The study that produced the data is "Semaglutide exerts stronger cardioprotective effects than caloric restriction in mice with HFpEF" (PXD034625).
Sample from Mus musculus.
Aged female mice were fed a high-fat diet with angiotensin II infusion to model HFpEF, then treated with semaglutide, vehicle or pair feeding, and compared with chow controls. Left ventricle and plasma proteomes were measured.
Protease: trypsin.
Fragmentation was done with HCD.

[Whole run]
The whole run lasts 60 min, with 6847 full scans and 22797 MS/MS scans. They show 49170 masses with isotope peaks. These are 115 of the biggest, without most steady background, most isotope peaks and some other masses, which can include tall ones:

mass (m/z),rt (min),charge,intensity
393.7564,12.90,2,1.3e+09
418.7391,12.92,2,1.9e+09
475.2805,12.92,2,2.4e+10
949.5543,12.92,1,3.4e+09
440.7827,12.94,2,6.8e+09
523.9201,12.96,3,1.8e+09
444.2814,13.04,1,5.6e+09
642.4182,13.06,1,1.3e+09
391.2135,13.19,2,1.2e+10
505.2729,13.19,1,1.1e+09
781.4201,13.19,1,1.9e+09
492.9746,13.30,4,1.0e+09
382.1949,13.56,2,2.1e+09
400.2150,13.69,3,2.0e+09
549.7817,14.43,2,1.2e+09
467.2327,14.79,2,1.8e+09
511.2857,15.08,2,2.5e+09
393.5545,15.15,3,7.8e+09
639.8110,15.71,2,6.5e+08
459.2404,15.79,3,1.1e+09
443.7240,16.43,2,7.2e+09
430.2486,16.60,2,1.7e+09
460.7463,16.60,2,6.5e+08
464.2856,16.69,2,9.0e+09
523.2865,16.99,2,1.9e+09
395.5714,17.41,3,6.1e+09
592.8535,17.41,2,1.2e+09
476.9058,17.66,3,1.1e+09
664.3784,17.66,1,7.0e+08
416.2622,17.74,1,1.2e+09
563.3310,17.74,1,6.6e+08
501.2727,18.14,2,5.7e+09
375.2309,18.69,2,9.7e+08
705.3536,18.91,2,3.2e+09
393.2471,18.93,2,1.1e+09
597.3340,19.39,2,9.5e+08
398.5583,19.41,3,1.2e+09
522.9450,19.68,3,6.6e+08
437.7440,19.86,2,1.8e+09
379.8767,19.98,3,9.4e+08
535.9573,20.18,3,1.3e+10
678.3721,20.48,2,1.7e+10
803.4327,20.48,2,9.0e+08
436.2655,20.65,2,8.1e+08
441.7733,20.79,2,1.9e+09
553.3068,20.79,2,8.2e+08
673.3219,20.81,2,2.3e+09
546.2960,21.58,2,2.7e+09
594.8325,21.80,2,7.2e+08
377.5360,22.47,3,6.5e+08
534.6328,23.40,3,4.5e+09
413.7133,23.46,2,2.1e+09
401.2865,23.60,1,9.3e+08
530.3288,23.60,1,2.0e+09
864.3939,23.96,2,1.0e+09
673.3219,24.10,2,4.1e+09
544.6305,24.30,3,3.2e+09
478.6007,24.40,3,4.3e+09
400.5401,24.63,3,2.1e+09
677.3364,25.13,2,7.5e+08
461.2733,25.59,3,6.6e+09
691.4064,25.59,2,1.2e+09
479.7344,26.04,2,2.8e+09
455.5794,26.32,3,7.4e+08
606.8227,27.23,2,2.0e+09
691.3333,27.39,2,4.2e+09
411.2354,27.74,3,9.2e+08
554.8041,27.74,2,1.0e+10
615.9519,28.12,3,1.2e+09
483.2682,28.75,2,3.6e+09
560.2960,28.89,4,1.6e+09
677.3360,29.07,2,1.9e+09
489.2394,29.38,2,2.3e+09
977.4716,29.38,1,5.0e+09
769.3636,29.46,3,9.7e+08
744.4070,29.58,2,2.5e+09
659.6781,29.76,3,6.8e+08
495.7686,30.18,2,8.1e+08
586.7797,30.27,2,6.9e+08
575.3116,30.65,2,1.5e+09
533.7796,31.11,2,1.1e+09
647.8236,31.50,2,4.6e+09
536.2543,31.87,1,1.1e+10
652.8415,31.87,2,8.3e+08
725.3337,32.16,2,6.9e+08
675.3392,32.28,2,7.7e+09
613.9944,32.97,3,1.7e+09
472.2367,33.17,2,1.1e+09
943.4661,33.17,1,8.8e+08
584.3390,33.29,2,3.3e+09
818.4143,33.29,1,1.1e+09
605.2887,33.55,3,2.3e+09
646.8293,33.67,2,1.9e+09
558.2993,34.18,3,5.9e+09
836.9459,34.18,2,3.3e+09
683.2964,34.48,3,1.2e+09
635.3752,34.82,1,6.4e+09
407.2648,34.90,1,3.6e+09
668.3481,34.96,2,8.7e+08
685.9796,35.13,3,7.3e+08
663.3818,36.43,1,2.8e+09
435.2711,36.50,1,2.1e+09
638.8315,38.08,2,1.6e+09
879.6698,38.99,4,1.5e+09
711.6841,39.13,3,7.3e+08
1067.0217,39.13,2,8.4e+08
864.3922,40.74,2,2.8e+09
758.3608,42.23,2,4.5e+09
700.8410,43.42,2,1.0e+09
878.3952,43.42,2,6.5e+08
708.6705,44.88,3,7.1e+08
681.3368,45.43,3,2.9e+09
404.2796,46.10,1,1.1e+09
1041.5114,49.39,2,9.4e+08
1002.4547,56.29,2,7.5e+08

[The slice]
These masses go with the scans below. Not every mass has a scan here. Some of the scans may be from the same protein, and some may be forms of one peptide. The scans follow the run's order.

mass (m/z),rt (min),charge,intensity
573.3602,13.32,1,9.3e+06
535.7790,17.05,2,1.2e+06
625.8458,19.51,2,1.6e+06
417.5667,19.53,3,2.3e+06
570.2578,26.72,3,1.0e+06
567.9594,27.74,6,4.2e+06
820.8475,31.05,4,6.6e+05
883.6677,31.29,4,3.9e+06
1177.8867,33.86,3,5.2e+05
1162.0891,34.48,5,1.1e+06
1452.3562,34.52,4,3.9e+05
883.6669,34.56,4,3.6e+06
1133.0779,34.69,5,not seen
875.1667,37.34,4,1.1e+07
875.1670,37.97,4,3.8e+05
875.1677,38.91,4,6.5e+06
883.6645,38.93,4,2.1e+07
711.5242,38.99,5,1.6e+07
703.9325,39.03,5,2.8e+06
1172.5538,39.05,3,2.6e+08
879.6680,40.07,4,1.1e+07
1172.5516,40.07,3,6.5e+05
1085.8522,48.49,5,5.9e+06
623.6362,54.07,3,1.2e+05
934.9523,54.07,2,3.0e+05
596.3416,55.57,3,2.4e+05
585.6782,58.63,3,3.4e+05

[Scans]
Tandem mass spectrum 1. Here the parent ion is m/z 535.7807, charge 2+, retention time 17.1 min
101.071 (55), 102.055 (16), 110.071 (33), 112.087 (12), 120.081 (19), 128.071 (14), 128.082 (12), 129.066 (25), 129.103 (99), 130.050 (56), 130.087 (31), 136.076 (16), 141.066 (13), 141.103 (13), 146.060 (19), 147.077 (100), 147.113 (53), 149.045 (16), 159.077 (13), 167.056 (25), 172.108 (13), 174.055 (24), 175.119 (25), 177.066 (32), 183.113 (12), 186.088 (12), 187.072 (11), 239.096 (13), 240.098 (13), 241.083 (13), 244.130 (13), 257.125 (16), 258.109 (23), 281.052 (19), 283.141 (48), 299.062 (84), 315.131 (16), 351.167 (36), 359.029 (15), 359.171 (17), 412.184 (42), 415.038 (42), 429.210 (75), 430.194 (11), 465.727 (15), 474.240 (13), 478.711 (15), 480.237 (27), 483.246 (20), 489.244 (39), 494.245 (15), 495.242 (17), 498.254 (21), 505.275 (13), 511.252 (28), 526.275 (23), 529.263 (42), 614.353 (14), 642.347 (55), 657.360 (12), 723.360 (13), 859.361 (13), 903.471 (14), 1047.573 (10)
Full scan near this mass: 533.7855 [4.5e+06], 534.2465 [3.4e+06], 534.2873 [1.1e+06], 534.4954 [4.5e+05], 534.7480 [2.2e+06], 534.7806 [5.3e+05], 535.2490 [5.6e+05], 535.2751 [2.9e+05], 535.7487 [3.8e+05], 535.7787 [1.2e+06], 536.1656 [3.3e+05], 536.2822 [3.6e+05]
Fragment annotation: 147.077 y1; 429.210 y4; 187.072 b2; 430.194 b4; 529.263 b5; 642.347 b6; 129.066 y1-H2O; 130.050 y1-NH3; 257.125 y2-H2O; 258.109 y2-NH3; 315.131 y3-NH3; 412.184 b4-H2O; 511.252 b5-H2O; 159.077 a2; 614.353 a6; 283.141 int PGQ; 101.071 imm. Q
Proposed peptides:
- ADDKVLPGQQ (confidence 0.90)
Protein: Ceruloplasmin (Cp, Q61147)

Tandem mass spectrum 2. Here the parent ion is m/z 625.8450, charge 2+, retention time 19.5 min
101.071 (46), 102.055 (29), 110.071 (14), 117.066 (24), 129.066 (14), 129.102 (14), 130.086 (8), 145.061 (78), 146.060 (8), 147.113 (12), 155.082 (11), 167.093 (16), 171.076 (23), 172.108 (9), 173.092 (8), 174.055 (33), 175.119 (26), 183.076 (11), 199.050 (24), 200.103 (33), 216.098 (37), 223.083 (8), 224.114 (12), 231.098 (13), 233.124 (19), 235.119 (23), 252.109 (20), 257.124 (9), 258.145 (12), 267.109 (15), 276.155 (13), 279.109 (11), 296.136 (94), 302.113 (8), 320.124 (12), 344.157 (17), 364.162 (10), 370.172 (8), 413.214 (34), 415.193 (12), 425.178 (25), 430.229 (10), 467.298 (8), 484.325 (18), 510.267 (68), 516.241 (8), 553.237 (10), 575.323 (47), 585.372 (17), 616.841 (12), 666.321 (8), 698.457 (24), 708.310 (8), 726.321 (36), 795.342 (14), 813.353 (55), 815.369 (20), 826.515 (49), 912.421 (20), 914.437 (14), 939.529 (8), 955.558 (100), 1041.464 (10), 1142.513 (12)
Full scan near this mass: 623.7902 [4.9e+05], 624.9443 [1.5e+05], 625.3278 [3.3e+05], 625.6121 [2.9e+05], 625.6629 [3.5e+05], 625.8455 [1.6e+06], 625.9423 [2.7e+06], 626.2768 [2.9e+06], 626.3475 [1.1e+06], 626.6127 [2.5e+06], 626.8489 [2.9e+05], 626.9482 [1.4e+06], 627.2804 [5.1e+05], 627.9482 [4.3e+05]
Fragment annotation: 175.119 y1; 484.325 y4; 585.372 y5; 698.457 y6; 826.515 y7; 955.558 y8; 575.323 y9^2; 296.136 b2; 425.178 b3; 553.237 b4; 666.321 b5; 467.298 y4-NH3; 616.841 parent-H2O^2; 101.071 imm. Q; 102.055 imm. E; 110.071 imm. H
Proposed peptides:
- TH[+57.0215]EQLTPLVR (confidence 0.90)
Protein: Apolipoprotein A-II (Apoa2, P09813)

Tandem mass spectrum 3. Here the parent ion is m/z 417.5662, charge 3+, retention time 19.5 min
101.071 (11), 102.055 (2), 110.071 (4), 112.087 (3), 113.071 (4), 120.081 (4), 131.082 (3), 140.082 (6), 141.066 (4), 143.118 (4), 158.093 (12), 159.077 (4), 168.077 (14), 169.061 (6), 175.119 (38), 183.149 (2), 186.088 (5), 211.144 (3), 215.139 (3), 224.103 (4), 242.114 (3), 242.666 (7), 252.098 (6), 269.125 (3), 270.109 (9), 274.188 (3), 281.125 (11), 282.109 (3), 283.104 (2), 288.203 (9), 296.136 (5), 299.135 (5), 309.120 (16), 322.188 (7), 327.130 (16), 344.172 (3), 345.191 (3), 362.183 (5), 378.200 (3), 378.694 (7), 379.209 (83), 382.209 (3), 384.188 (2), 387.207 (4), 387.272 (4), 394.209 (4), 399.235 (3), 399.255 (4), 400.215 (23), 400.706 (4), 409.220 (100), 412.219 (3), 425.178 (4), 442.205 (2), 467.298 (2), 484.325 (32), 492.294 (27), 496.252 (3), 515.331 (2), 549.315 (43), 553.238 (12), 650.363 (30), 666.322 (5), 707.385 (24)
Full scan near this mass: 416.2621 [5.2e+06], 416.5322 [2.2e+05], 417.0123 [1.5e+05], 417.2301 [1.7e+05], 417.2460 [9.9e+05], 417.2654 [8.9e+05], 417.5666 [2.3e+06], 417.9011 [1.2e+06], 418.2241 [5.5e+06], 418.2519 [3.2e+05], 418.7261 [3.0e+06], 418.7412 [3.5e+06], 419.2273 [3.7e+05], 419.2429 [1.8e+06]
Same neutral mass as scan 2, in a different charge state and at about the same time. A modification may sit on another residue here, which would move the fragments between the two sites. Shared peaks include that scan's b2, b3, b4, b5, y1 and y4.
Fragment annotation: 175.119 y1; 274.188 y2; 387.272 y3; 484.325 y4; 242.666 y4^2; 159.077 b1; 296.136 b2; 425.178 b3; 553.238 b4; 666.322 b5; 384.188 b6^2; 158.093 y1-NH3; 467.298 y4-NH3; 131.082 a1; 101.071 imm. Q; 102.055 imm. E; 110.071 imm. H; 112.087 imm. R-NH3
Proposed peptides:
- [+57.0215]-THEQLTPLVR (confidence 0.80)
- TH[+57.0215]EQLTPLVR (confidence 0.05)
Protein: Apolipoprotein A-II (Apoa2, P09813)

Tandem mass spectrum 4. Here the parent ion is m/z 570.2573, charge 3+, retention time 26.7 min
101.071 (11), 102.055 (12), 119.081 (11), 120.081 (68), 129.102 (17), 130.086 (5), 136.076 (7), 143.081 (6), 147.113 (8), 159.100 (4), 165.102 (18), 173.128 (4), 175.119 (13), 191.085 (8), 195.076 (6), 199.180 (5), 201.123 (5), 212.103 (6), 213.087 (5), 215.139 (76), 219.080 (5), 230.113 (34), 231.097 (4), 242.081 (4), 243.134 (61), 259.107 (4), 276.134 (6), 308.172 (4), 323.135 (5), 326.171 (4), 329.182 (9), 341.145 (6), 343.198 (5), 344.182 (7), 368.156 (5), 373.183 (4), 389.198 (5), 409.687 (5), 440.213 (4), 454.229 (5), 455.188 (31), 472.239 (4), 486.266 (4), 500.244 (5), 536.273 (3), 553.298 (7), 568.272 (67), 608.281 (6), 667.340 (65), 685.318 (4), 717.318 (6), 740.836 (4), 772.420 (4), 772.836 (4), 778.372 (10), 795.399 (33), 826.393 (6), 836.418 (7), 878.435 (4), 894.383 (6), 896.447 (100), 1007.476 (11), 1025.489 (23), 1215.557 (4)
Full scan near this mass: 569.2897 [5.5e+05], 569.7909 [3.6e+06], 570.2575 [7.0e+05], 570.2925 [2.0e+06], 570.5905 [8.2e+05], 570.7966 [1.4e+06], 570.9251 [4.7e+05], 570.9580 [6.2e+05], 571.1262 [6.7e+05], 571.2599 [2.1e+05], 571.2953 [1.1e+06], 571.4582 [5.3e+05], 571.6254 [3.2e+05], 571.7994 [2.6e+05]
Fragment annotation: 147.113 y1; 536.273 y4; 836.418 y7; 500.244 y8^2; 1215.557 y10; 608.281 y10^2; 276.134 b2; 129.102 y1-H2O; 130.086 y1-NH3; 772.420 y7-CH4SO; 259.107 b2-NH3; 101.071 imm. Q; 102.055 imm. E; 120.081 imm. F; 136.076 imm. Y
Proposed peptides:
- FQSMTDYGKDLM[+15.9949]EK (confidence 0.98)
Protein: Apolipoprotein A-II (Apoa2, P09813)

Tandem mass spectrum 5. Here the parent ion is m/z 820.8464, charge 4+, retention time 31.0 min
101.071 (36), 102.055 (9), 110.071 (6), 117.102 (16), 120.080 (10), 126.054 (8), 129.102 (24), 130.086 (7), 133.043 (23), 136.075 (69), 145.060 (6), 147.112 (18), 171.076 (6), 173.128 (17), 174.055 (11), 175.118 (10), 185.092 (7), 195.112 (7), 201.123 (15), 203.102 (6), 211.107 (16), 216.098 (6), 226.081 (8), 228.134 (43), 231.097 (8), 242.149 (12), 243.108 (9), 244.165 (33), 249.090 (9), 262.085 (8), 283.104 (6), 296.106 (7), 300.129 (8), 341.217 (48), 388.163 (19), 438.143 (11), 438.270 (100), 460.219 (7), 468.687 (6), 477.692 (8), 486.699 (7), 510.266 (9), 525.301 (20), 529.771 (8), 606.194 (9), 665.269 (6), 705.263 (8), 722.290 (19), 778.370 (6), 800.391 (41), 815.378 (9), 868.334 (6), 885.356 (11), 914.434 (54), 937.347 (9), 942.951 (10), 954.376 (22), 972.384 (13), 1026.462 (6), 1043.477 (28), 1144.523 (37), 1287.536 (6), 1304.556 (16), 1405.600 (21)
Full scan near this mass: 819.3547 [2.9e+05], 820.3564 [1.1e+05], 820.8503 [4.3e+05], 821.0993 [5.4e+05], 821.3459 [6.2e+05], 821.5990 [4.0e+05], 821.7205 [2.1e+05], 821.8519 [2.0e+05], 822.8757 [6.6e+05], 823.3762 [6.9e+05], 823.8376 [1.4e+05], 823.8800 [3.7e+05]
Fragment annotation: no assignments
Proposed peptides: unknown

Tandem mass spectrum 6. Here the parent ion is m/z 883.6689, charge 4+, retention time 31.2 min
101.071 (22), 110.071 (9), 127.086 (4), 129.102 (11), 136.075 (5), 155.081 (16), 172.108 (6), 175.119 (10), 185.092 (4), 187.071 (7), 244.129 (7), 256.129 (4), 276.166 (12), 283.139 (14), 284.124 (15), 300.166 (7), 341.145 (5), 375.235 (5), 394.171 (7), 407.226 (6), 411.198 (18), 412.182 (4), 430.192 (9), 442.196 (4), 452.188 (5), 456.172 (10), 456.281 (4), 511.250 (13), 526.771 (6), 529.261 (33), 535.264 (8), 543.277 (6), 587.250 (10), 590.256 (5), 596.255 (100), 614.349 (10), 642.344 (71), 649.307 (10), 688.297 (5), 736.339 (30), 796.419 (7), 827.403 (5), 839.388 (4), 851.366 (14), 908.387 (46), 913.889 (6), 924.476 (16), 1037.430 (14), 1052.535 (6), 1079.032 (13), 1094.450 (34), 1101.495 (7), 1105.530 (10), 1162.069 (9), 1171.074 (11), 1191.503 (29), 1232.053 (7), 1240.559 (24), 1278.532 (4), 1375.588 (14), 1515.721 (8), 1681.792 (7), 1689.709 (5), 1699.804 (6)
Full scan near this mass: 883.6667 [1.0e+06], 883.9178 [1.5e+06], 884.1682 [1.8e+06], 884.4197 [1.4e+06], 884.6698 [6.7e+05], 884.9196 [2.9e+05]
Fragment annotation: no assignments
Proposed peptides: no reliable match

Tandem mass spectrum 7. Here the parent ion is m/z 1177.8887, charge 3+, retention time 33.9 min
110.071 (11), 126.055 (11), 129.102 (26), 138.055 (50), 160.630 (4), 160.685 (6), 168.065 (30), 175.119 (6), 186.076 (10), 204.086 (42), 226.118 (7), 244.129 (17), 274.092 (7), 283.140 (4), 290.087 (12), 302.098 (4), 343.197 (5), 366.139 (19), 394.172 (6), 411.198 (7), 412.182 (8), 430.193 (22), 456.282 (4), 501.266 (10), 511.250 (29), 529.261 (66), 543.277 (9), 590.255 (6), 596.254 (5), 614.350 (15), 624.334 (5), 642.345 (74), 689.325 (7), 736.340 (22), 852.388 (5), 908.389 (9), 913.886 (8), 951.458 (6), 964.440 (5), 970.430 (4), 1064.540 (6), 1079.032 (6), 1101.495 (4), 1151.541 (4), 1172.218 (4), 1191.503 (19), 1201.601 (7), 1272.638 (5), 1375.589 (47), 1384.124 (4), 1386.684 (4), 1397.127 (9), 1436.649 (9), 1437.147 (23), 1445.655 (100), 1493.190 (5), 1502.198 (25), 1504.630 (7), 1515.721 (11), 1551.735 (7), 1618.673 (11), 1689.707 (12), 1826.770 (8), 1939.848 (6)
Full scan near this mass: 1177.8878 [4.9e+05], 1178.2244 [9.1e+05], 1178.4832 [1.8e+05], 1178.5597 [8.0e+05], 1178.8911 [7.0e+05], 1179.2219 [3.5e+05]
Fragment annotation: no assignments
Proposed peptides: unknown

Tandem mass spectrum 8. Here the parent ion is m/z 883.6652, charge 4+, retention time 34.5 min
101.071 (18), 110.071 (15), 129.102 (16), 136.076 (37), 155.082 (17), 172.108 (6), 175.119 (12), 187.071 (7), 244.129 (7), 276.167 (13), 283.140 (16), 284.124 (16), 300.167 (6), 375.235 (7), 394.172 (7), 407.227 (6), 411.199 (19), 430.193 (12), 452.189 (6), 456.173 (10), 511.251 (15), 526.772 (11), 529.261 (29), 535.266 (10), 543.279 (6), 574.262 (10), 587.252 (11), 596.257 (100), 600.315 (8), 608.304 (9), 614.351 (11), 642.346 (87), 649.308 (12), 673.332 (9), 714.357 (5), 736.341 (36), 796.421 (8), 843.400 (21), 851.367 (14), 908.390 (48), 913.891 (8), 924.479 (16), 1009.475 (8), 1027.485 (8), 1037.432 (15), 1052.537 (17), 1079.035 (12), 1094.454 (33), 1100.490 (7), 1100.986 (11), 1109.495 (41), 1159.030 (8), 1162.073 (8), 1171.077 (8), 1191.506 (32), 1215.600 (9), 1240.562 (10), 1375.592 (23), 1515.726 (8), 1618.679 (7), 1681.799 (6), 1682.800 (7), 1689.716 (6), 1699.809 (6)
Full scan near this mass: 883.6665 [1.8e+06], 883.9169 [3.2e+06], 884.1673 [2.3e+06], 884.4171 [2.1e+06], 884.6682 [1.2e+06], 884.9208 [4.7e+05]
Fragment annotation: 175.119 y1; 276.167 y2; 375.235 y3; 535.266 y4; 649.308 y5; 736.341 y6; 851.367 y7; 908.390 y8; 1037.432 y9; 1094.454 y10; 1191.506 y11; 596.257 y11^2; 1375.592 y13; 1618.679 y15; 1689.716 y16; 1109.495 y20^2; 1159.030 y21^2; 1240.562 y22^2; 187.071 b2; 430.193 b4; 529.261 b5; 642.346 b6; 796.421 b8; 924.479 b9; 1052.537 b10; 526.772 b10^2; 1215.600 b11; 608.304 b11^2; 1079.035 b19^2; 1171.077 b21^2; 587.252 y11-H2O^2; 1100.490 y20-H2O^2; 1100.986 y20-NH3^2; 511.251 b5-H2O; 1162.073 b21-H2O^2; 614.351 a6; 155.082 int PG; 244.129 int DK; 283.140 int PGQ; 284.124 int PGE; 411.199 int PGQQ; 456.173 int PGEGD; 574.262 int PGQQY; 673.332 int PGQQYV; 101.071 imm. Q; 110.071 imm. H; 136.076 imm. Y
Proposed peptides:
- ADDKVLPGQQYVYVLH[+15.9949]ANEPSPGEGDSNC[+57.0215]VTR (confidence 0.45)
Protein: Ceruloplasmin (Cp, Q61147), if the peptide is right

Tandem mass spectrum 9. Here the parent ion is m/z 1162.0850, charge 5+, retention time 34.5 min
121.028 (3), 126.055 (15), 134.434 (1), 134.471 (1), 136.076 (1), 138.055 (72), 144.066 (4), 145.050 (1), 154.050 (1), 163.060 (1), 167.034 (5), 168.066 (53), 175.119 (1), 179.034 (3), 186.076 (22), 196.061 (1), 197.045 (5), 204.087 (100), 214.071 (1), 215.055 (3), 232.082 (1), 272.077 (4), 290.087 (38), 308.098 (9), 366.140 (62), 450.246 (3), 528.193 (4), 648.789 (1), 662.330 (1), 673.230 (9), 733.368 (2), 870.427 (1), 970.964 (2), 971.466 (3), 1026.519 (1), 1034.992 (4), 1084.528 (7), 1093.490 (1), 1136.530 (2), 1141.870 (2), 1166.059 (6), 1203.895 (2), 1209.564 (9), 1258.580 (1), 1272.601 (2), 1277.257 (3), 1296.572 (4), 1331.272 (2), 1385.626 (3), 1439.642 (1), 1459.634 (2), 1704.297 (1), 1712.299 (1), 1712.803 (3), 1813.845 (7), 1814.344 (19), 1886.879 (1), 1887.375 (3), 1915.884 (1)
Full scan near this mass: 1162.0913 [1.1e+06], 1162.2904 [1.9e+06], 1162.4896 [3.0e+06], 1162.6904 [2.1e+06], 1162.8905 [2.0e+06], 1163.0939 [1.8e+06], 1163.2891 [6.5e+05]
Fragment annotation: 175.119 y1; 450.246 y3; 1093.490 y9; 662.330 b5; 733.368 b6; 870.427 b7; 1026.519 b9; 970.964 b16^2; 1034.992 b18^2; 1084.528 b19^2; 1166.059 b20^2; 138.055 ox HexNAc fragment; 144.066 ox HexNAc fragment; 168.066 ox HexNAc-2H2O; 186.076 ox HexNAc-H2O; 204.087 ox HexNAc; 290.087 ox NeuGc-H2O; 308.098 ox NeuGc; 366.140 ox HexHexNAc; 528.193 ox Hex2HexNAc; 1141.870 Y0^3; 1209.564 Y1^3; 1277.257 Y2^3; 1331.272 Y3^3; 1712.299 Y0^2; 1813.845 Y1^2; 1886.879 Y1+Fuc^2; 136.076 imm. Y; 971.466 b16^2 13C; 1712.803 Y0^2 13C; 1814.344 Y1^2 13C; 1887.375 Y1+Fuc^2 13C
Proposed peptides:
- IYTFHAHGVTYTKEYEGAVYPDN[+2382.8202]TTDFQR (confidence 0.90)
Protein: Ceruloplasmin (Cp, Q61147)

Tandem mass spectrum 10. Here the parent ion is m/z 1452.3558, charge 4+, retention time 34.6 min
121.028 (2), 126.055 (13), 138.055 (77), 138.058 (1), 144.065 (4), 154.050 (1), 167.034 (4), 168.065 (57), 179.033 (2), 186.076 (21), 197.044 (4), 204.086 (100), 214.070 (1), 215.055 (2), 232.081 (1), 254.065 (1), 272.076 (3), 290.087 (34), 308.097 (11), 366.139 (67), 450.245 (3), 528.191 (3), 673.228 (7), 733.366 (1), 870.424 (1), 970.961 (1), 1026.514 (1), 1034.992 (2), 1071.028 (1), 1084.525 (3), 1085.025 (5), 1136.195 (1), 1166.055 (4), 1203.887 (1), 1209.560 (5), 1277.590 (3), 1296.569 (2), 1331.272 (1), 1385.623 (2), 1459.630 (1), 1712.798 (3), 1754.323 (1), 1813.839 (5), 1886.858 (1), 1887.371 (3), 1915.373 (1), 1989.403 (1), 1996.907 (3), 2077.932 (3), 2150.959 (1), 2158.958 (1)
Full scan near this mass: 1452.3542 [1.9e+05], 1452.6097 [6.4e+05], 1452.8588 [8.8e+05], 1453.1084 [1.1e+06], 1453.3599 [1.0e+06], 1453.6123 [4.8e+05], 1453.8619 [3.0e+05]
Fragment annotation: 450.245 y3; 1277.590 y22^2; 733.366 b6; 870.424 b7; 1026.514 b9; 970.961 b16^2; 1034.992 b18^2; 1084.525 b19^2; 1166.055 b20^2; 138.055 ox HexNAc fragment; 144.065 ox HexNAc fragment; 168.065 ox HexNAc-2H2O; 186.076 ox HexNAc-H2O; 204.086 ox HexNAc; 290.087 ox NeuGc-H2O; 308.097 ox NeuGc; 366.139 ox HexHexNAc; 528.191 ox Hex2HexNAc; 1209.560 Y1^3; 1331.272 Y3^3; 1813.839 Y1^2; 1886.858 Y1+Fuc^2; 1915.373 Y2^2; 1085.025 b19^2 13C; 1887.371 Y1+Fuc^2 13C
Proposed peptides:
- IYTFHAHGVTYTKEYEGAVYPDN[+2382.8202]TTDFQR (confidence 0.90)
Protein: Ceruloplasmin (Cp, Q61147)

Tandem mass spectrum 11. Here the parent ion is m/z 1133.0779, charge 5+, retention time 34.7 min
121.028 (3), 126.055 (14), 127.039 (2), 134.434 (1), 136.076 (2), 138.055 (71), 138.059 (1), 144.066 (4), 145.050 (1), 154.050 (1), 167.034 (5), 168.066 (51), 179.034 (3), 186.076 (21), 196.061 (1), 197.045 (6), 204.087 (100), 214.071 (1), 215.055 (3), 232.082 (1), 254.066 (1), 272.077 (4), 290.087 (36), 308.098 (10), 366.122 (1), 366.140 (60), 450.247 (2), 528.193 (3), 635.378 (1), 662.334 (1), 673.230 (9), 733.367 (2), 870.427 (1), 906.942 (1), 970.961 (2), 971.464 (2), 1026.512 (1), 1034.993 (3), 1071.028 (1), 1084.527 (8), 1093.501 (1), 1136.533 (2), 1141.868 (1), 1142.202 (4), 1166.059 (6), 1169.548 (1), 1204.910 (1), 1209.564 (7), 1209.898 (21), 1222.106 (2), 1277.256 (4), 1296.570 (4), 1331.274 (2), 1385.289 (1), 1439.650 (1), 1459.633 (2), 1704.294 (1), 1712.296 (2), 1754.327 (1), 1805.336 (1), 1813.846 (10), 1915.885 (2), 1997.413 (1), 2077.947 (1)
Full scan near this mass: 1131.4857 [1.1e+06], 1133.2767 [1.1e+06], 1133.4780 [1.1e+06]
Fragment annotation: 450.247 y3; 1093.501 y9; 662.334 b5; 733.367 b6; 870.427 b7; 1026.512 b9; 970.961 b16^2; 1034.993 b18^2; 1084.527 b19^2; 1166.059 b20^2; 138.055 ox HexNAc fragment; 144.066 ox HexNAc fragment; 168.066 ox HexNAc-2H2O; 186.076 ox HexNAc-H2O; 204.087 ox HexNAc; 290.087 ox NeuGc-H2O; 308.098 ox NeuGc; 366.140 ox HexHexNAc; 528.193 ox Hex2HexNAc; 1141.868 Y0^3; 1209.564 Y1^3; 1277.256 Y2^3; 1331.274 Y3^3; 1385.289 Y4^3; 1712.296 Y0^2; 1813.846 Y1^2; 136.076 imm. Y; 971.464 b16^2 13C; 1142.202 Y0^3 13C; 1209.898 Y1^3 13C
Proposed peptides:
- IYTFHAHGVTYTKEYEGAVYPDN[+2236.7623]TTDFQR isolated at M+1 (confidence 0.90)
Protein: Ceruloplasmin (Cp, Q61147)

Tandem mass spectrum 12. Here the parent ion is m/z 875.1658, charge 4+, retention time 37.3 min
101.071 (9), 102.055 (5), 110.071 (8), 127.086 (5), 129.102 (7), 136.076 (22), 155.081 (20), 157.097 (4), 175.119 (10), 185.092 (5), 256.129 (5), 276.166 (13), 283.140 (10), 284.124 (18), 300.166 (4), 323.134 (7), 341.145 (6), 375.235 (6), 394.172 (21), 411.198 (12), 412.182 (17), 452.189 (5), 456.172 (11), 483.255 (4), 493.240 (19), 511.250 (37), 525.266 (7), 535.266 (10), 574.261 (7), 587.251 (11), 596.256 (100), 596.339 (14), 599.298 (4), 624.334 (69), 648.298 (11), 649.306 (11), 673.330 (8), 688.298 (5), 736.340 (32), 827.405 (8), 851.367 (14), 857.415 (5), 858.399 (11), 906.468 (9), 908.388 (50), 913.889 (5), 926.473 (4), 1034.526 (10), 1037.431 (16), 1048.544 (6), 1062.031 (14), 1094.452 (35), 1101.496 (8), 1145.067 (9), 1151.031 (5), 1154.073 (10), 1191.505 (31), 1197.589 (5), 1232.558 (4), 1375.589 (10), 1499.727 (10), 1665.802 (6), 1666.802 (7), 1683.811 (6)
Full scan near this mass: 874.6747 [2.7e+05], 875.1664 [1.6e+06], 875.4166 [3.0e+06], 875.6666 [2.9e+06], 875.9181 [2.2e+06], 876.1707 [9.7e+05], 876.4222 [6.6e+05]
Fragment annotation: 175.119 y1; 276.166 y2; 375.235 y3; 535.266 y4; 649.306 y5; 736.340 y6; 851.367 y7; 908.388 y8; 1037.431 y9; 1094.452 y10; 1191.505 y11; 596.256 y11^2; 1375.589 y13; 688.298 y13^2; 913.889 y17^2; 1101.496 y20^2; 1151.031 y21^2; 1232.558 y22^2; 412.182 b4; 511.250 b5; 256.129 b5^2; 624.334 b6; 906.468 b9; 1034.526 b10; 1197.589 b11; 599.298 b11^2; 1062.031 b19^2; 1154.073 b21^2; 587.251 y11-H2O^2; 394.172 b4-H2O; 493.240 b5-H2O; 1145.067 b21-H2O^2; 483.255 a5; 596.339 a6; 127.086 int PG-CO; 155.081 int PG; 157.097 int PS-CO; 185.092 int PS; 283.140 int PGQ; 284.124 int PGE; 341.145 int D[-18.0106]DK; 411.198 int PGQQ; 452.189 int HANE; 456.172 int PGEGD; 574.261 int PGQQY; 673.330 int PGQQYV; 101.071 imm. Q; 102.055 imm. E; 110.071 imm. H; 136.076 imm. Y
Proposed peptides:
- AD[-18.0106]DKVLPGQQYVYVLHANEPSPGEGDSNC[+57.0215]VTR (confidence 0.45)
- ADD[-18.0106]KVLPGQQYVYVLHANEPSPGEGDSNC[+57.0215]VTR (confidence 0.45)
Protein: Ceruloplasmin (Cp, Q61147)

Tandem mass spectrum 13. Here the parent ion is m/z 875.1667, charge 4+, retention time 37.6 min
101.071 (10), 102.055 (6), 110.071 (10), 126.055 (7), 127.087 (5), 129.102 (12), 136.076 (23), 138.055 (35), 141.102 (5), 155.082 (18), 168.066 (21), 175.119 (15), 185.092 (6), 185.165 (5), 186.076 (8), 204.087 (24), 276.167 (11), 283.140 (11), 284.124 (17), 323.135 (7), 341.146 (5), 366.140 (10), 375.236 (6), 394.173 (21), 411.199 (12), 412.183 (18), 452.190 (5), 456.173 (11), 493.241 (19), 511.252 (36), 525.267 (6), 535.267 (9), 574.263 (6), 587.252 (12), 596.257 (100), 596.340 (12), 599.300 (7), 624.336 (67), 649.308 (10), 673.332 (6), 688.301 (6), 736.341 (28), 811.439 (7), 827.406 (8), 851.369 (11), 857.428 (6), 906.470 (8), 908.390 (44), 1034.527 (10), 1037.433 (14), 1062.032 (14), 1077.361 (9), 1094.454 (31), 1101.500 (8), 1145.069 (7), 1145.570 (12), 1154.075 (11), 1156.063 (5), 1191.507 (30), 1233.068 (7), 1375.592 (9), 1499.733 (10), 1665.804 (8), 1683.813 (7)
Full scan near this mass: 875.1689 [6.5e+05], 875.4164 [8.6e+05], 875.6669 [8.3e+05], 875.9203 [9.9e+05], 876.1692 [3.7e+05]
Fragment annotation: 175.119 y1; 276.167 y2; 375.236 y3; 535.267 y4; 649.308 y5; 736.341 y6; 851.369 y7; 908.390 y8; 1037.433 y9; 1094.454 y10; 1191.507 y11; 596.257 y11^2; 1375.592 y13; 688.301 y13^2; 1101.500 y20^2; 412.183 b4; 511.252 b5; 624.336 b6; 906.470 b9; 1034.527 b10; 599.300 b11^2; 1062.032 b19^2; 1154.075 b21^2; 587.252 y11-H2O^2; 394.173 b4-H2O; 493.241 b5-H2O; 1145.069 b21-H2O^2; 1145.570 b21-NH3^2; 596.340 a6; 127.087 int PG-CO; 155.082 int PG; 185.092 int PS; 283.140 int PGQ; 284.124 int PGE; 341.146 int DD[-18.0106]K; 411.199 int PGQQ; 452.190 int HANE; 456.173 int PGEGD; 574.263 int PGQQY; 673.332 int PGQQYV; 101.071 imm. Q; 102.055 imm. E; 110.071 imm. H; 136.076 imm. Y
Proposed peptides:
- ADD[-18.0106]KVLPGQQYVYVLHANEPSPGEGDSNC[+57.0215]VTR (confidence 0.45)
- AD[-18.0106]DKVLPGQQYVYVLHANEPSPGEGDSNC[+57.0215]VTR (confidence 0.45)
Protein: Ceruloplasmin (Cp, Q61147)

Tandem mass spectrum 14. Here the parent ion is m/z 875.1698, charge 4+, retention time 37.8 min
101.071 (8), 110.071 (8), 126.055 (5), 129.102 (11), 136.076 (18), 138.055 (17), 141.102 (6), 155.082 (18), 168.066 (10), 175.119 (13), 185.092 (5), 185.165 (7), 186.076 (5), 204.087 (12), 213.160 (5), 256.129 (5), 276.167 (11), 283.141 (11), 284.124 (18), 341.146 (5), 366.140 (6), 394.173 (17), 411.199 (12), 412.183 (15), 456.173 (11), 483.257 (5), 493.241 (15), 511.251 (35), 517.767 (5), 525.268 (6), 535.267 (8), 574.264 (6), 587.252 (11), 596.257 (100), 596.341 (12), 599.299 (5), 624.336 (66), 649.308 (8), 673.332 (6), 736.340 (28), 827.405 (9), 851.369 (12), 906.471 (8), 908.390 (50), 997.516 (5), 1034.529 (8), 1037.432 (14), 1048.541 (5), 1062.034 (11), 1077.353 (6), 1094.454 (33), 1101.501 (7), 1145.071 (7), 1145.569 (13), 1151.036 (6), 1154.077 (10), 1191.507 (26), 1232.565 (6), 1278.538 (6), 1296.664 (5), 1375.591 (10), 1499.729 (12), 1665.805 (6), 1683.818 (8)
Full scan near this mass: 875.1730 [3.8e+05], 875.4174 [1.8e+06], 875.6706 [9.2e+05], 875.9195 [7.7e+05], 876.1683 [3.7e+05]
Fragment annotation: 175.119 y1; 276.167 y2; 535.267 y4; 649.308 y5; 736.340 y6; 851.369 y7; 908.390 y8; 1037.432 y9; 1094.454 y10; 1191.507 y11; 596.257 y11^2; 1278.538 y12; 1375.591 y13; 1101.501 y20^2; 1151.036 y21^2; 1232.565 y22^2; 412.183 b4; 511.251 b5; 256.129 b5^2; 624.336 b6; 906.471 b9; 1034.529 b10; 517.767 b10^2; 599.299 b11^2; 1296.664 b12; 997.516 b18^2; 1062.034 b19^2; 1154.077 b21^2; 587.252 y11-H2O^2; 394.173 b4-H2O; 493.241 b5-H2O; 1145.071 b21-H2O^2; 1145.569 b21-NH3^2; 483.257 a5; 596.341 a6; 155.082 int PG; 185.092 int PS; 185.165 int VL-CO; 213.160 int VL; 283.141 int PGQ; 284.124 int PGE; 341.146 int DD[-18.0106]K; 411.199 int PGQQ; 456.173 int PGEGD; 525.268 int YVYV; 574.264 int PGQQY; 673.332 int PGQQYV; 101.071 imm. Q; 110.071 imm. H; 136.076 imm. Y
Proposed peptides:
- ADD[-18.0106]KVLPGQQYVYVLHANEPSPGEGDSNC[+57.0215]VTR (confidence 0.45)
- AD[-18.0106]DKVLPGQQYVYVLHANEPSPGEGDSNC[+57.0215]VTR (confidence 0.45)
Protein: Ceruloplasmin (Cp, Q61147)

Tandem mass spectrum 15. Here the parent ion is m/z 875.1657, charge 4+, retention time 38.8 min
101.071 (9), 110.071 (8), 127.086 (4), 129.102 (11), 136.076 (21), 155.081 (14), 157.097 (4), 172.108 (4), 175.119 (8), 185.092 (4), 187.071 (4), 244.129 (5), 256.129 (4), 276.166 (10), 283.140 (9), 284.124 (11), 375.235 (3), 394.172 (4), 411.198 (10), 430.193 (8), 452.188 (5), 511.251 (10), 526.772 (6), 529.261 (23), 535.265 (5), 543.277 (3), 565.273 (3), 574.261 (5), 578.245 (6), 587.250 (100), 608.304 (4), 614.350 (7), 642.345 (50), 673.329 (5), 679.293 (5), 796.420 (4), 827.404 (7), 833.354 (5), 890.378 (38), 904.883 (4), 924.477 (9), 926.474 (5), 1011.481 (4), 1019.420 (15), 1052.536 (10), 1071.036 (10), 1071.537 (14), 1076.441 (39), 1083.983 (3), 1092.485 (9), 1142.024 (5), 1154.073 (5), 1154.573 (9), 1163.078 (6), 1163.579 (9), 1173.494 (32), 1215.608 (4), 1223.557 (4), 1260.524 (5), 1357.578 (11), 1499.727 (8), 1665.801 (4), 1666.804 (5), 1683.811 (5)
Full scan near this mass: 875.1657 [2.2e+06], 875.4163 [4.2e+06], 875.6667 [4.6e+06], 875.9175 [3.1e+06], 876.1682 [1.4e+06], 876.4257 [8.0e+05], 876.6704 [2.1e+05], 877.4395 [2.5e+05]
Against scan 1, this peptide measures about 2427.09 Da heavier. The peaks in common include scan 1's b2, b4, b5 and b6.
Fragment annotation: 175.119 y1; 276.166 y2; 375.235 y3; 535.265 y4; 833.354 y7; 890.378 y8; 1019.420 y9; 1076.441 y10; 1173.494 y11; 587.250 y11^2; 1260.524 y12; 1357.578 y13; 679.293 y13^2; 904.883 y17^2; 1092.485 y20^2; 1142.024 y21^2; 1223.557 y22^2; 187.071 b2; 430.193 b4; 529.261 b5; 642.345 b6; 796.420 b8; 924.477 b9; 1052.536 b10; 526.772 b10^2; 1215.608 b11; 608.304 b11^2; 1071.036 b19^2; 1163.078 b21^2; 578.245 y11-H2O^2; 1083.983 y20-NH3^2; 511.251 b5-H2O; 256.129 b5-H2O^2; 1154.073 b21-H2O^2; 1154.573 b21-NH3^2; 614.350 a6; 127.086 int PG-CO; 155.081 int PG; 157.097 int PS-CO; 185.092 int PS; 244.129 int DK; 283.140 int PGQ; 284.124 int PGE; 411.198 int PGQQ; 452.188 int HANE; 574.261 int PGQQY; 673.329 int PGQQYV; 101.071 imm. Q; 110.071 imm. H; 136.076 imm. Y; 1071.537 b19^2 13C; 1163.579 b21^2 13C
Proposed peptides:
- ADDKVLPGQQYVYVLHANEPSPGEGD[-18.0106]SNC[+57.0215]VTR (confidence 0.60)
- ADDKVLPGQQYVYVLHANEPSPGEGDS[-18.0106]NC[+57.0215]VTR (confidence 0.30)
Protein: Ceruloplasmin (Cp, Q61147)

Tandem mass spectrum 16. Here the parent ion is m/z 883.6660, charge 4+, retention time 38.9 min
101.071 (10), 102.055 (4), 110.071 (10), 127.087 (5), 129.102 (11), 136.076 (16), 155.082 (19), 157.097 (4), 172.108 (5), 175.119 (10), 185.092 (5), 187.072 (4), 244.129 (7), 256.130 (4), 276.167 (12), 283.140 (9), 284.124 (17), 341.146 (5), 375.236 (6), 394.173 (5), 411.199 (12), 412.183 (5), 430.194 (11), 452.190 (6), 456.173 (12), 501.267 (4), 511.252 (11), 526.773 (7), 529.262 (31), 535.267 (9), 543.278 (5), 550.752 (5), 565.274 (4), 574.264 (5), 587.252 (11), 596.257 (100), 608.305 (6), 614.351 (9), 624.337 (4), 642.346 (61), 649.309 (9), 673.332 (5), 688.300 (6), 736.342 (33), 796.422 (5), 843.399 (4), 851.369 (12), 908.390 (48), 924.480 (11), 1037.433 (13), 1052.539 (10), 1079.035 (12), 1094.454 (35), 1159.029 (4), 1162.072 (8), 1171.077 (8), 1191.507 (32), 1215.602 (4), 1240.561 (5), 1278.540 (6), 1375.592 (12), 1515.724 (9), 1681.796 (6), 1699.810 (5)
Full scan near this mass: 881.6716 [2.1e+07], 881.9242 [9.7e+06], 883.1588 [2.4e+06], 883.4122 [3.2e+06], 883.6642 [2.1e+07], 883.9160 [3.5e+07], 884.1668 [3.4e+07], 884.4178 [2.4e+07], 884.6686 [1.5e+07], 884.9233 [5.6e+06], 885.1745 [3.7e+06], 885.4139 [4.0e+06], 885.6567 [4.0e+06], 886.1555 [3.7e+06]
Against scan 1, this peptide measures about 2461.09 Da heavier. Recurring here: that scan's b2, b4, b5 and b6.
Fragment annotation: 175.119 y1; 276.167 y2; 375.236 y3; 535.267 y4; 649.309 y5; 736.342 y6; 851.369 y7; 908.390 y8; 1037.433 y9; 1094.454 y10; 1191.507 y11; 596.257 y11^2; 1278.540 y12; 1375.592 y13; 688.300 y13^2; 1159.029 y21^2; 1240.561 y22^2; 187.072 b2; 430.194 b4; 529.262 b5; 642.346 b6; 796.422 b8; 924.480 b9; 1052.539 b10; 526.773 b10^2; 1215.602 b11; 608.305 b11^2; 1079.035 b19^2; 1171.077 b21^2; 587.252 y11-H2O^2; 412.183 b4-H2O; 511.252 b5-H2O; 256.130 b5-H2O^2; 624.337 b6-H2O; 1162.072 b21-H2O^2; 501.267 a5; 614.351 a6; 127.087 int PG-CO; 155.082 int PG; 157.097 int PS-CO; 185.092 int PS; 244.129 int DK; 283.140 int PGQ; 284.124 int PGE; 341.146 int NEP; 411.199 int PGQQ; 456.173 int PGEGD; 574.264 int PGQQY; 673.332 int PGQQYV; 101.071 imm. Q; 102.055 imm. E; 110.071 imm. H; 136.076 imm. Y
Proposed peptides:
- ADDKVLPGQQYVYVLH[+15.9949]ANEPSPGEGDSNC[+57.0215]VTR (confidence 0.65)
Protein: Ceruloplasmin (Cp, Q61147), if the peptide is right

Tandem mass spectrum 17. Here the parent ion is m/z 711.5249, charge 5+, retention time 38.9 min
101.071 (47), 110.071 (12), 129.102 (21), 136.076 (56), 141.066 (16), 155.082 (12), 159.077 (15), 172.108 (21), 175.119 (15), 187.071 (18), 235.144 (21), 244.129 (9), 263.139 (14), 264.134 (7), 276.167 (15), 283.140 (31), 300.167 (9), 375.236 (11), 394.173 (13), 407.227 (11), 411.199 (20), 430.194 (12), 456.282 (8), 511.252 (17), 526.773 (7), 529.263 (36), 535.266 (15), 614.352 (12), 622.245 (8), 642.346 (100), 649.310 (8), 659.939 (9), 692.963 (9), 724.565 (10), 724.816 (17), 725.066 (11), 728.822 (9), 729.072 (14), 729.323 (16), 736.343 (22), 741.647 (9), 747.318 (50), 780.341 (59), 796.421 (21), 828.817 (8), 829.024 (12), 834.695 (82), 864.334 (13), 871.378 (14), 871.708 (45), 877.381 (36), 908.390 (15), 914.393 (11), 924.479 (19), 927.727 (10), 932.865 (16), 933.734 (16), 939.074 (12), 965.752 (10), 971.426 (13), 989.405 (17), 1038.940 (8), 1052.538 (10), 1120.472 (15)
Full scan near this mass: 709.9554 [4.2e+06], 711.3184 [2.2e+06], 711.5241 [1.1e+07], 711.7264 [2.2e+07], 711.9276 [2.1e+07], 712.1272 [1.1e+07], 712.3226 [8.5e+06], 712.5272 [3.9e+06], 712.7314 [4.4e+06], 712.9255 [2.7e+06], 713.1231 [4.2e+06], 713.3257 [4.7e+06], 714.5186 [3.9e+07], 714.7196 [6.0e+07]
Compared with scan 1, this peptide measures about 2483.04 Da heavier. Recurring here: that scan's b2, b4, b5 and b6.
Fragment annotation: 175.119 y1; 276.167 y2; 375.236 y3; 535.266 y4; 649.310 y5; 736.343 y6; 908.390 y8; 828.817 y15^2; 864.334 y16^2; 932.865 y17^2; 622.245 y17^3; 989.405 y18^2; 659.939 y18^3; 1038.940 y19^2; 692.963 y19^3; 1120.472 y20^2; 747.318 y20^3; 780.341 y21^3; 834.695 y22^3; 877.381 y23^3; 939.074 y25^3; 971.426 y26^3; 187.071 b2; 430.194 b4; 529.263 b5; 642.346 b6; 796.421 b8; 924.479 b9; 1052.538 b10; 526.773 b10^2; 511.252 b5-H2O; 159.077 a2; 614.352 a6; 155.082 int PG; 235.144 int YV-CO; 244.129 int DK; 263.139 int YV; 283.140 int PGQ; 411.199 int PGQQ; 456.282 int DKVL; 101.071 imm. Q; 110.071 imm. H; 136.076 imm. Y
Proposed peptides:
- ADDKVLPGQQYVYVLHANEPSPGEGDSNC[+57.0215]VTR with a calcium ion in place of two protons (+37.947 Da) (unlocalised) (confidence 0.90)
Protein: Ceruloplasmin (Cp, Q61147)

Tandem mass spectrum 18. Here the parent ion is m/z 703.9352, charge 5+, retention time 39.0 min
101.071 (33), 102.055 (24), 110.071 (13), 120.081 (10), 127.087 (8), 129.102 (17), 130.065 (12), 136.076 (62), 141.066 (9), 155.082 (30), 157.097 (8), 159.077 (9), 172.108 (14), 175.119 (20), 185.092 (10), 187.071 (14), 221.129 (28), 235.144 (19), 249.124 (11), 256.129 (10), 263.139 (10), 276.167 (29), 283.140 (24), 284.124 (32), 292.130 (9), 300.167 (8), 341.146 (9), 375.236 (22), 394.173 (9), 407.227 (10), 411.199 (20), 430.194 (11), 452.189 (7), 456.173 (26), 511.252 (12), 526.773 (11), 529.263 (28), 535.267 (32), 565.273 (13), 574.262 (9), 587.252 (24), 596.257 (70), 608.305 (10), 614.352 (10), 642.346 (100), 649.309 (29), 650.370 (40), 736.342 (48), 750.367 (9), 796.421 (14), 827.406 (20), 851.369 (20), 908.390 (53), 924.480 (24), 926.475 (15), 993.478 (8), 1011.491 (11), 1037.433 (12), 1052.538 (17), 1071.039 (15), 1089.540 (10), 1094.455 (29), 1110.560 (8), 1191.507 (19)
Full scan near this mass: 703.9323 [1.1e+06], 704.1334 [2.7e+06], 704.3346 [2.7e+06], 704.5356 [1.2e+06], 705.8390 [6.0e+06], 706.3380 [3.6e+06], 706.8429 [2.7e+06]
Compared with scan 17, this peptide measures about 37.95 Da lighter. Shared peaks include scan 17's b10^2, y1, y2, y3, y4, y5, y6 and y8.
Fragment annotation: 175.119 y1; 276.167 y2; 375.236 y3; 535.267 y4; 649.309 y5; 736.342 y6; 851.369 y7; 908.390 y8; 1037.433 y9; 1094.455 y10; 1191.507 y11; 596.257 y11^2; 187.071 b2; 430.194 b4; 529.263 b5; 642.346 b6; 796.421 b8; 924.480 b9; 1052.538 b10; 526.773 b10^2; 608.305 b11^2; 1071.039 b19^2; 587.252 y11-H2O^2; 511.252 b5-H2O; 256.129 b5-H2O^2; 1110.560 b20-H2O^2; 159.077 a2; 614.352 a6; 127.087 int PG-CO; 155.082 int PG; 157.097 int PS-CO; 185.092 int PS; 235.144 int YV-CO; 263.139 int YV; 283.140 int PGQ; 284.124 int PGE; 292.130 int QY; 341.146 int NEP; 411.199 int PGQQ; 452.189 int HANE; 456.173 int PGEGD; 574.262 int PGQQY; 101.071 imm. Q; 102.055 imm. E; 110.071 imm. H; 136.076 imm. Y
Proposed peptides:
- ADDKVLPGQQYVYVLHANEPSPGEGDSNC[+57.0215]VTR (confidence 0.99)
Protein: Ceruloplasmin (Cp, Q61147)

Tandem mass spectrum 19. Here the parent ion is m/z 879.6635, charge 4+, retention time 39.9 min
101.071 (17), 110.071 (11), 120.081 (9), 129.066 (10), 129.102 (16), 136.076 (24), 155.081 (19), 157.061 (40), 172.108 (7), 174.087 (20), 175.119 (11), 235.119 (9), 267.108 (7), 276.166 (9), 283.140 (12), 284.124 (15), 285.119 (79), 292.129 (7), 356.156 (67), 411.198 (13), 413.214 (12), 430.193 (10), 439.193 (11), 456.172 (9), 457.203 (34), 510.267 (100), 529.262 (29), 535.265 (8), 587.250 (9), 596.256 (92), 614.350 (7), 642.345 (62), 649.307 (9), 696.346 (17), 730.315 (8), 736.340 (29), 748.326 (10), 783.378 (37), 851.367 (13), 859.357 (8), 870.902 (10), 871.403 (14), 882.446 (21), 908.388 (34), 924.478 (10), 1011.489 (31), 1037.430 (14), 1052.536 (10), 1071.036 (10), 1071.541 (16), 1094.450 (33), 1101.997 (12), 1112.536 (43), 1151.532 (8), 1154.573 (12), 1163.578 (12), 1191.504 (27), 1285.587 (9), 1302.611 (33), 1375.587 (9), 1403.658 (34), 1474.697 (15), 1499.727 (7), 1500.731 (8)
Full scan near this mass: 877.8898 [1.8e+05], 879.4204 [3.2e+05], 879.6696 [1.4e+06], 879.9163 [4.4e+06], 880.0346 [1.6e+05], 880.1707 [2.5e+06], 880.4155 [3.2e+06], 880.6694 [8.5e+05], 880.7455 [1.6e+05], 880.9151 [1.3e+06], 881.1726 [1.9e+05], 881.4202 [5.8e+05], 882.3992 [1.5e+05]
The same neutral mass as scan 18, in a different charge state. Recurring here: that scan's y5, y6, y7, y8, y9, y10, y11 and y11^2.
Fragment annotation: 175.119 y1; 276.166 y2; 535.265 y4; 649.307 y5; 736.340 y6; 851.367 y7; 908.388 y8; 1037.430 y9; 1094.450 y10; 1191.504 y11; 596.256 y11^2; 1375.587 y13; 430.193 b4; 529.262 b5; 642.345 b6; 924.478 b9; 1052.536 b10; 1071.036 b19^2; 587.250 y11-H2O^2; 1154.573 b21-NH3^2; 614.350 a6; 283.140 int PGQ; 284.124 int PGE; 411.198 int PGQQ; 456.172 int PGEGD; 101.071 imm. Q; 110.071 imm. H; 136.076 imm. Y; 1071.541 b19^2 13C
Proposed peptides:
- ADDKVLPGQQYVYVLHANEPSPGEGDSNC[+57.0215]VTR (confidence 0.90)
Protein: Ceruloplasmin (Cp, Q61147)

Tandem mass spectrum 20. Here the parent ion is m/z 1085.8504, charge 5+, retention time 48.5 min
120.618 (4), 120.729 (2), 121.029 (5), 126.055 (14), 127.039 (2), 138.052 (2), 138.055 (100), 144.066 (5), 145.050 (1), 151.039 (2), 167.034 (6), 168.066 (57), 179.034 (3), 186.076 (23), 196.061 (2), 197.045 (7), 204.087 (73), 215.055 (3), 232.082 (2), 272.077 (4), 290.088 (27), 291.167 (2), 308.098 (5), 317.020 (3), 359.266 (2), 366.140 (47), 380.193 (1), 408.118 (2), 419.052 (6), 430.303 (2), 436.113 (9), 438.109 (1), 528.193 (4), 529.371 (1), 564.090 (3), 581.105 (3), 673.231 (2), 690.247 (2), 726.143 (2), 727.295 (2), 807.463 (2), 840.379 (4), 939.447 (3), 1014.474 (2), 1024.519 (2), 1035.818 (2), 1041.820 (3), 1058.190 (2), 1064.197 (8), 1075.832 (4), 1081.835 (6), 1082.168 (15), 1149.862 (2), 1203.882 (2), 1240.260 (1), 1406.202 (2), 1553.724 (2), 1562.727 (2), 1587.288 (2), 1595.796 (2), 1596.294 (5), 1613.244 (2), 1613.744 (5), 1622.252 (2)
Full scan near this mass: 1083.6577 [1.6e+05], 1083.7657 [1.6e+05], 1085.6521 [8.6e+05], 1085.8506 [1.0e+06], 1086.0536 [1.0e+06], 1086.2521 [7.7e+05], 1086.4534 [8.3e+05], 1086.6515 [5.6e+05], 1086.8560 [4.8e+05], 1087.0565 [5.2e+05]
Fragment annotation: no assignments
Proposed peptides: none found

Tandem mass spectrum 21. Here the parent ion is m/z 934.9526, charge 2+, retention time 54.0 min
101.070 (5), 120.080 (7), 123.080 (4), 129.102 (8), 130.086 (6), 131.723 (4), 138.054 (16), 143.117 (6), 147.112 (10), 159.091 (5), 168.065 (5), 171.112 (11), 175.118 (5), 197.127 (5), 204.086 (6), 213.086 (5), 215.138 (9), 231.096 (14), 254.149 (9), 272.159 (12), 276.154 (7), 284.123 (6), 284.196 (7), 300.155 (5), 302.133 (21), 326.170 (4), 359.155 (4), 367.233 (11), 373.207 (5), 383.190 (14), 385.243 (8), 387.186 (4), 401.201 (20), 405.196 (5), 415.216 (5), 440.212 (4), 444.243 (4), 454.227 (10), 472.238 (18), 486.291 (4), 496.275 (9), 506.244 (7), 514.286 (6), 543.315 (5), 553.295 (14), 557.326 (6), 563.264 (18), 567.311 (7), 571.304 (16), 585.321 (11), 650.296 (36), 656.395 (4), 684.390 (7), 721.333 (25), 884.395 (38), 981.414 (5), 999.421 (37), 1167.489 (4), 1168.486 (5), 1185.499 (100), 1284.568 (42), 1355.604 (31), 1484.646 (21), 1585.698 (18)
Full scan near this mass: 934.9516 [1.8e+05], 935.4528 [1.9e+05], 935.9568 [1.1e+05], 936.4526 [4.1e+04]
Fragment annotation: 147.112 y1; 276.154 y2; 405.196 y3; 506.244 y4; 563.264 y5; 650.296 y6; 721.333 y7; 884.395 y8; 999.421 y9; 1185.499 y10; 1284.568 y11; 1355.604 y12; 1484.646 y13; 1585.698 y14; 171.112 b2; 284.196 b3; 385.243 b4; 514.286 b5; 585.321 b6; 684.390 b7; 129.102 y1-H2O; 130.086 y1-NH3; 387.186 y3-H2O; 981.414 y9-H2O; 1167.489 y10-H2O; 367.233 b4-H2O; 496.275 b5-H2O; 567.311 b6-H2O; 143.117 a2; 486.291 a5; 557.326 a6; 656.395 a7; 197.127 int IT-H2O; 213.086 int TE-H2O; 215.138 int IT; 231.096 int TE; 254.149 int GIT-H2O; 272.159 int GIT; 284.123 int TEA-H2O; 300.155 int EAV; 302.133 int TEA; 401.201 int GITE; 415.216 int ITEA; 159.091 imm. W; 1168.486 y10-H2O 13C
Proposed peptides:
- IGITEAVWDYASGTEEK (confidence 0.99)
Protein: Ceruloplasmin (Cp, Q61147)

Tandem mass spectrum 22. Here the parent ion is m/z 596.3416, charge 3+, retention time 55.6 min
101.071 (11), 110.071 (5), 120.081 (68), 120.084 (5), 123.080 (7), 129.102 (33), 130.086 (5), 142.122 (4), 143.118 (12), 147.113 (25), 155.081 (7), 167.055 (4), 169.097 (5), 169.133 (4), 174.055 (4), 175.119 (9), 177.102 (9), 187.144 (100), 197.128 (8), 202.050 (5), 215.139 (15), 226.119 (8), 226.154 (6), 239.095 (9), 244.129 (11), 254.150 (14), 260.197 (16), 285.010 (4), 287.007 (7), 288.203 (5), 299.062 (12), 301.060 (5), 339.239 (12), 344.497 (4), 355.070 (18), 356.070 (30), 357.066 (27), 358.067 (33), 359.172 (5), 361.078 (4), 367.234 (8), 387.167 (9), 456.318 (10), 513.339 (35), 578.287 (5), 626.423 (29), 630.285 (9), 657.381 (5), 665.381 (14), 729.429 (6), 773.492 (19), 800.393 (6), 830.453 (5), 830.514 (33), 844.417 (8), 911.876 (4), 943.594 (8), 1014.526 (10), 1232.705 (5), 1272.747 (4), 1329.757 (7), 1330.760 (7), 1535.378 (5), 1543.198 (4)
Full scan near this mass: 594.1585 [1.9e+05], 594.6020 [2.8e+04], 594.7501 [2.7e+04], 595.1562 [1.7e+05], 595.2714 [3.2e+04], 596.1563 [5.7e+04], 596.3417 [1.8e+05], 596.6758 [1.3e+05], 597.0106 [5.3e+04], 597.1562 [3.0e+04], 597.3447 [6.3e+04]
Fragment annotation: 147.113 y1; 260.197 y2; 456.318 y4; 513.339 y5; 626.423 y6; 773.492 y7; 830.514 y8; 943.594 y9; 1232.705 y11; 1329.757 y12; 665.381 y12^2; 729.429 y13^2; 215.139 b2; 844.417 b7; 1014.526 b9; 129.102 y1-H2O; 130.086 y1-NH3; 197.128 b2-H2O; 187.144 a2; 155.081 int GP; 169.097 int PA; 226.154 int KP; 244.129 int DK; 254.150 int GPV; 367.234 int LGPV; 387.167 int PAW[+31.9898]; 120.081 imm. F; 1330.760 y12 13C
Proposed peptides:
- TIDKPAW[+31.9898]LGFLGPVIK (confidence 0.85)
Protein: Ceruloplasmin (Cp, Q61147)

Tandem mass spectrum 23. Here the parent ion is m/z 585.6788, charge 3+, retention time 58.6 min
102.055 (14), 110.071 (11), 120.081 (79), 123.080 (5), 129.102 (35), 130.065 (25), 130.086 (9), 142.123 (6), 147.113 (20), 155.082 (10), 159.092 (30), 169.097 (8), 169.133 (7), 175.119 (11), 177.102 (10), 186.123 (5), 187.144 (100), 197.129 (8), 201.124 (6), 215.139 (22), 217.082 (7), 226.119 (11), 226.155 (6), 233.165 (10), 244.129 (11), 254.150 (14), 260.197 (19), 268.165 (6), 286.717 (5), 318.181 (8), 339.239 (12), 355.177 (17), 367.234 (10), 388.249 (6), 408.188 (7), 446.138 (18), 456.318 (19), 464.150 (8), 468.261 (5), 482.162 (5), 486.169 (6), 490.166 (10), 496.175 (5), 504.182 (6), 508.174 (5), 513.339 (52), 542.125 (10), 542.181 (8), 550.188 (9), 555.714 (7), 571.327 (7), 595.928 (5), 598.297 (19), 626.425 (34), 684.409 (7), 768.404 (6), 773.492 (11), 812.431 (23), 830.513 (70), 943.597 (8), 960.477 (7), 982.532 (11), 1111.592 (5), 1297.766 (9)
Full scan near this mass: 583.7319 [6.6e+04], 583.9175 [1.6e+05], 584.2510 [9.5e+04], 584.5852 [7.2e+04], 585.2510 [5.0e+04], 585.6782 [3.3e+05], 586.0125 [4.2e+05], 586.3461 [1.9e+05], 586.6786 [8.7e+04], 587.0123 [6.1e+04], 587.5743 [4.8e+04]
Compared with scan 22, this peptide measures about 31.99 Da lighter. Shared peaks include that scan's y1, y2, y4, y5, y6, y7, y8 and y9. Moved by the same mass: scan 22's b7 to 812.431, b9 to 982.532, y12 to 1297.766.
Fragment annotation: 147.113 y1; 260.197 y2; 456.318 y4; 513.339 y5; 626.425 y6; 773.492 y7; 830.513 y8; 943.597 y9; 1297.766 y12; 215.139 b2; 812.431 b7; 982.532 b9; 129.102 y1-H2O; 130.086 y1-NH3; 197.129 b2-H2O; 1111.592 b10-H2O; 187.144 a2; 155.082 int GP; 169.097 int PA; 226.155 int KP; 244.129 int DK; 254.150 int GPV; 268.165 int LGP; 318.181 int LGF; 355.177 int PAW; 367.234 int LGPV; 468.261 int PAWL; 120.081 imm. F; 159.092 imm. W
Proposed peptides:
- TIDKPAWLGFLGPVIK (confidence 0.99)
Protein: Ceruloplasmin (Cp, Q61147)

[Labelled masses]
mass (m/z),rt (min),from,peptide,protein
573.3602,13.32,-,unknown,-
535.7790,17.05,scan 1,ADDKVLPGQQ,Cp
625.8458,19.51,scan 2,TH[+57.0215]EQLTPLVR,Apoa2
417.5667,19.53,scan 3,[+57.0215]-THEQLTPLVR (site uncertain),Apoa2
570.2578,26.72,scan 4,FQSMTDYGKDLM[+15.9949]EK,Apoa2
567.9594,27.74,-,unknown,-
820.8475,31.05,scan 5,unknown,-
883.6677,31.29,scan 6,unknown,-
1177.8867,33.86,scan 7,unknown,-
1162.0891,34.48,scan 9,IYTFHAHGVTYTKEYEGAVYPDN[+2382.8202]TTDFQR,Cp
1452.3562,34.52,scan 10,IYTFHAHGVTYTKEYEGAVYPDN[+2382.8202]TTDFQR,Cp
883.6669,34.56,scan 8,ADDKVLPGQQYVYVLH[+15.9949]ANEPSPGEGDSNC[+57.0215]VTR (only a guess),"Cp, if the peptide is right"
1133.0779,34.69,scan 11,IYTFHAHGVTYTKEYEGAVYPDN[+2236.7623]TTDFQR isolated at M+1,Cp
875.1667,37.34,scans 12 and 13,ADD[-18.0106]KVLPGQQYVYVLHANEPSPGEGDSNC[+57.0215]VTR (site uncertain),Cp
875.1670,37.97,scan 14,ADD[-18.0106]KVLPGQQYVYVLHANEPSPGEGDSNC[+57.0215]VTR (site uncertain),Cp
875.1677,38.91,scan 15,ADDKVLPGQQYVYVLHANEPSPGEGD[-18.0106]SNC[+57.0215]VTR (site uncertain),Cp
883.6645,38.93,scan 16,ADDKVLPGQQYVYVLH[+15.9949]ANEPSPGEGDSNC[+57.0215]VTR (uncertain),"Cp, if the peptide is right"
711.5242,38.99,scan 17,"ADDKVLPGQQYVYVLHANEPSPGEGDSNC[+57.0215]VTR and a calcium ion in place of two protons (+37.947 Da), position not fixed by the fragments",Cp
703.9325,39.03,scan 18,ADDKVLPGQQYVYVLHANEPSPGEGDSNC[+57.0215]VTR,Cp
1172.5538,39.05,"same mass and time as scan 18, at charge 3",ADDKVLPGQQYVYVLHANEPSPGEGDSNC[+57.0215]VTR,Cp
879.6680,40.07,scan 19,ADDKVLPGQQYVYVLHANEPSPGEGDSNC[+57.0215]VTR,Cp
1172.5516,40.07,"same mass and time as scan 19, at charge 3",ADDKVLPGQQYVYVLHANEPSPGEGDSNC[+57.0215]VTR,Cp
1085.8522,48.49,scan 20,unknown,-
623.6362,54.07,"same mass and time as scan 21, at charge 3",IGITEAVWDYASGTEEK,Cp
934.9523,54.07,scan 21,IGITEAVWDYASGTEEK,Cp
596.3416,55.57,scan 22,TIDKPAW[+31.9898]LGFLGPVIK,Cp
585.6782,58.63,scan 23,TIDKPAWLGFLGPVIK,Cp

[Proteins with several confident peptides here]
- Scans 1, 9, 10, 11, 12, 13, 14, 15, 17, 18, 19, 21, 22 and 23: 5 peptides of Ceruloplasmin (Cp, Q61147). These scans cover residues 26-42, 83-98 and 116-176 of its 1061 residues. Scans 8 and 16 may belong here too.
- Scans 2, 3 and 4: 2 peptides of Apolipoprotein A-II (Apoa2, P09813). These scans cover residues 38-51 and 68-77 of its 102 residues.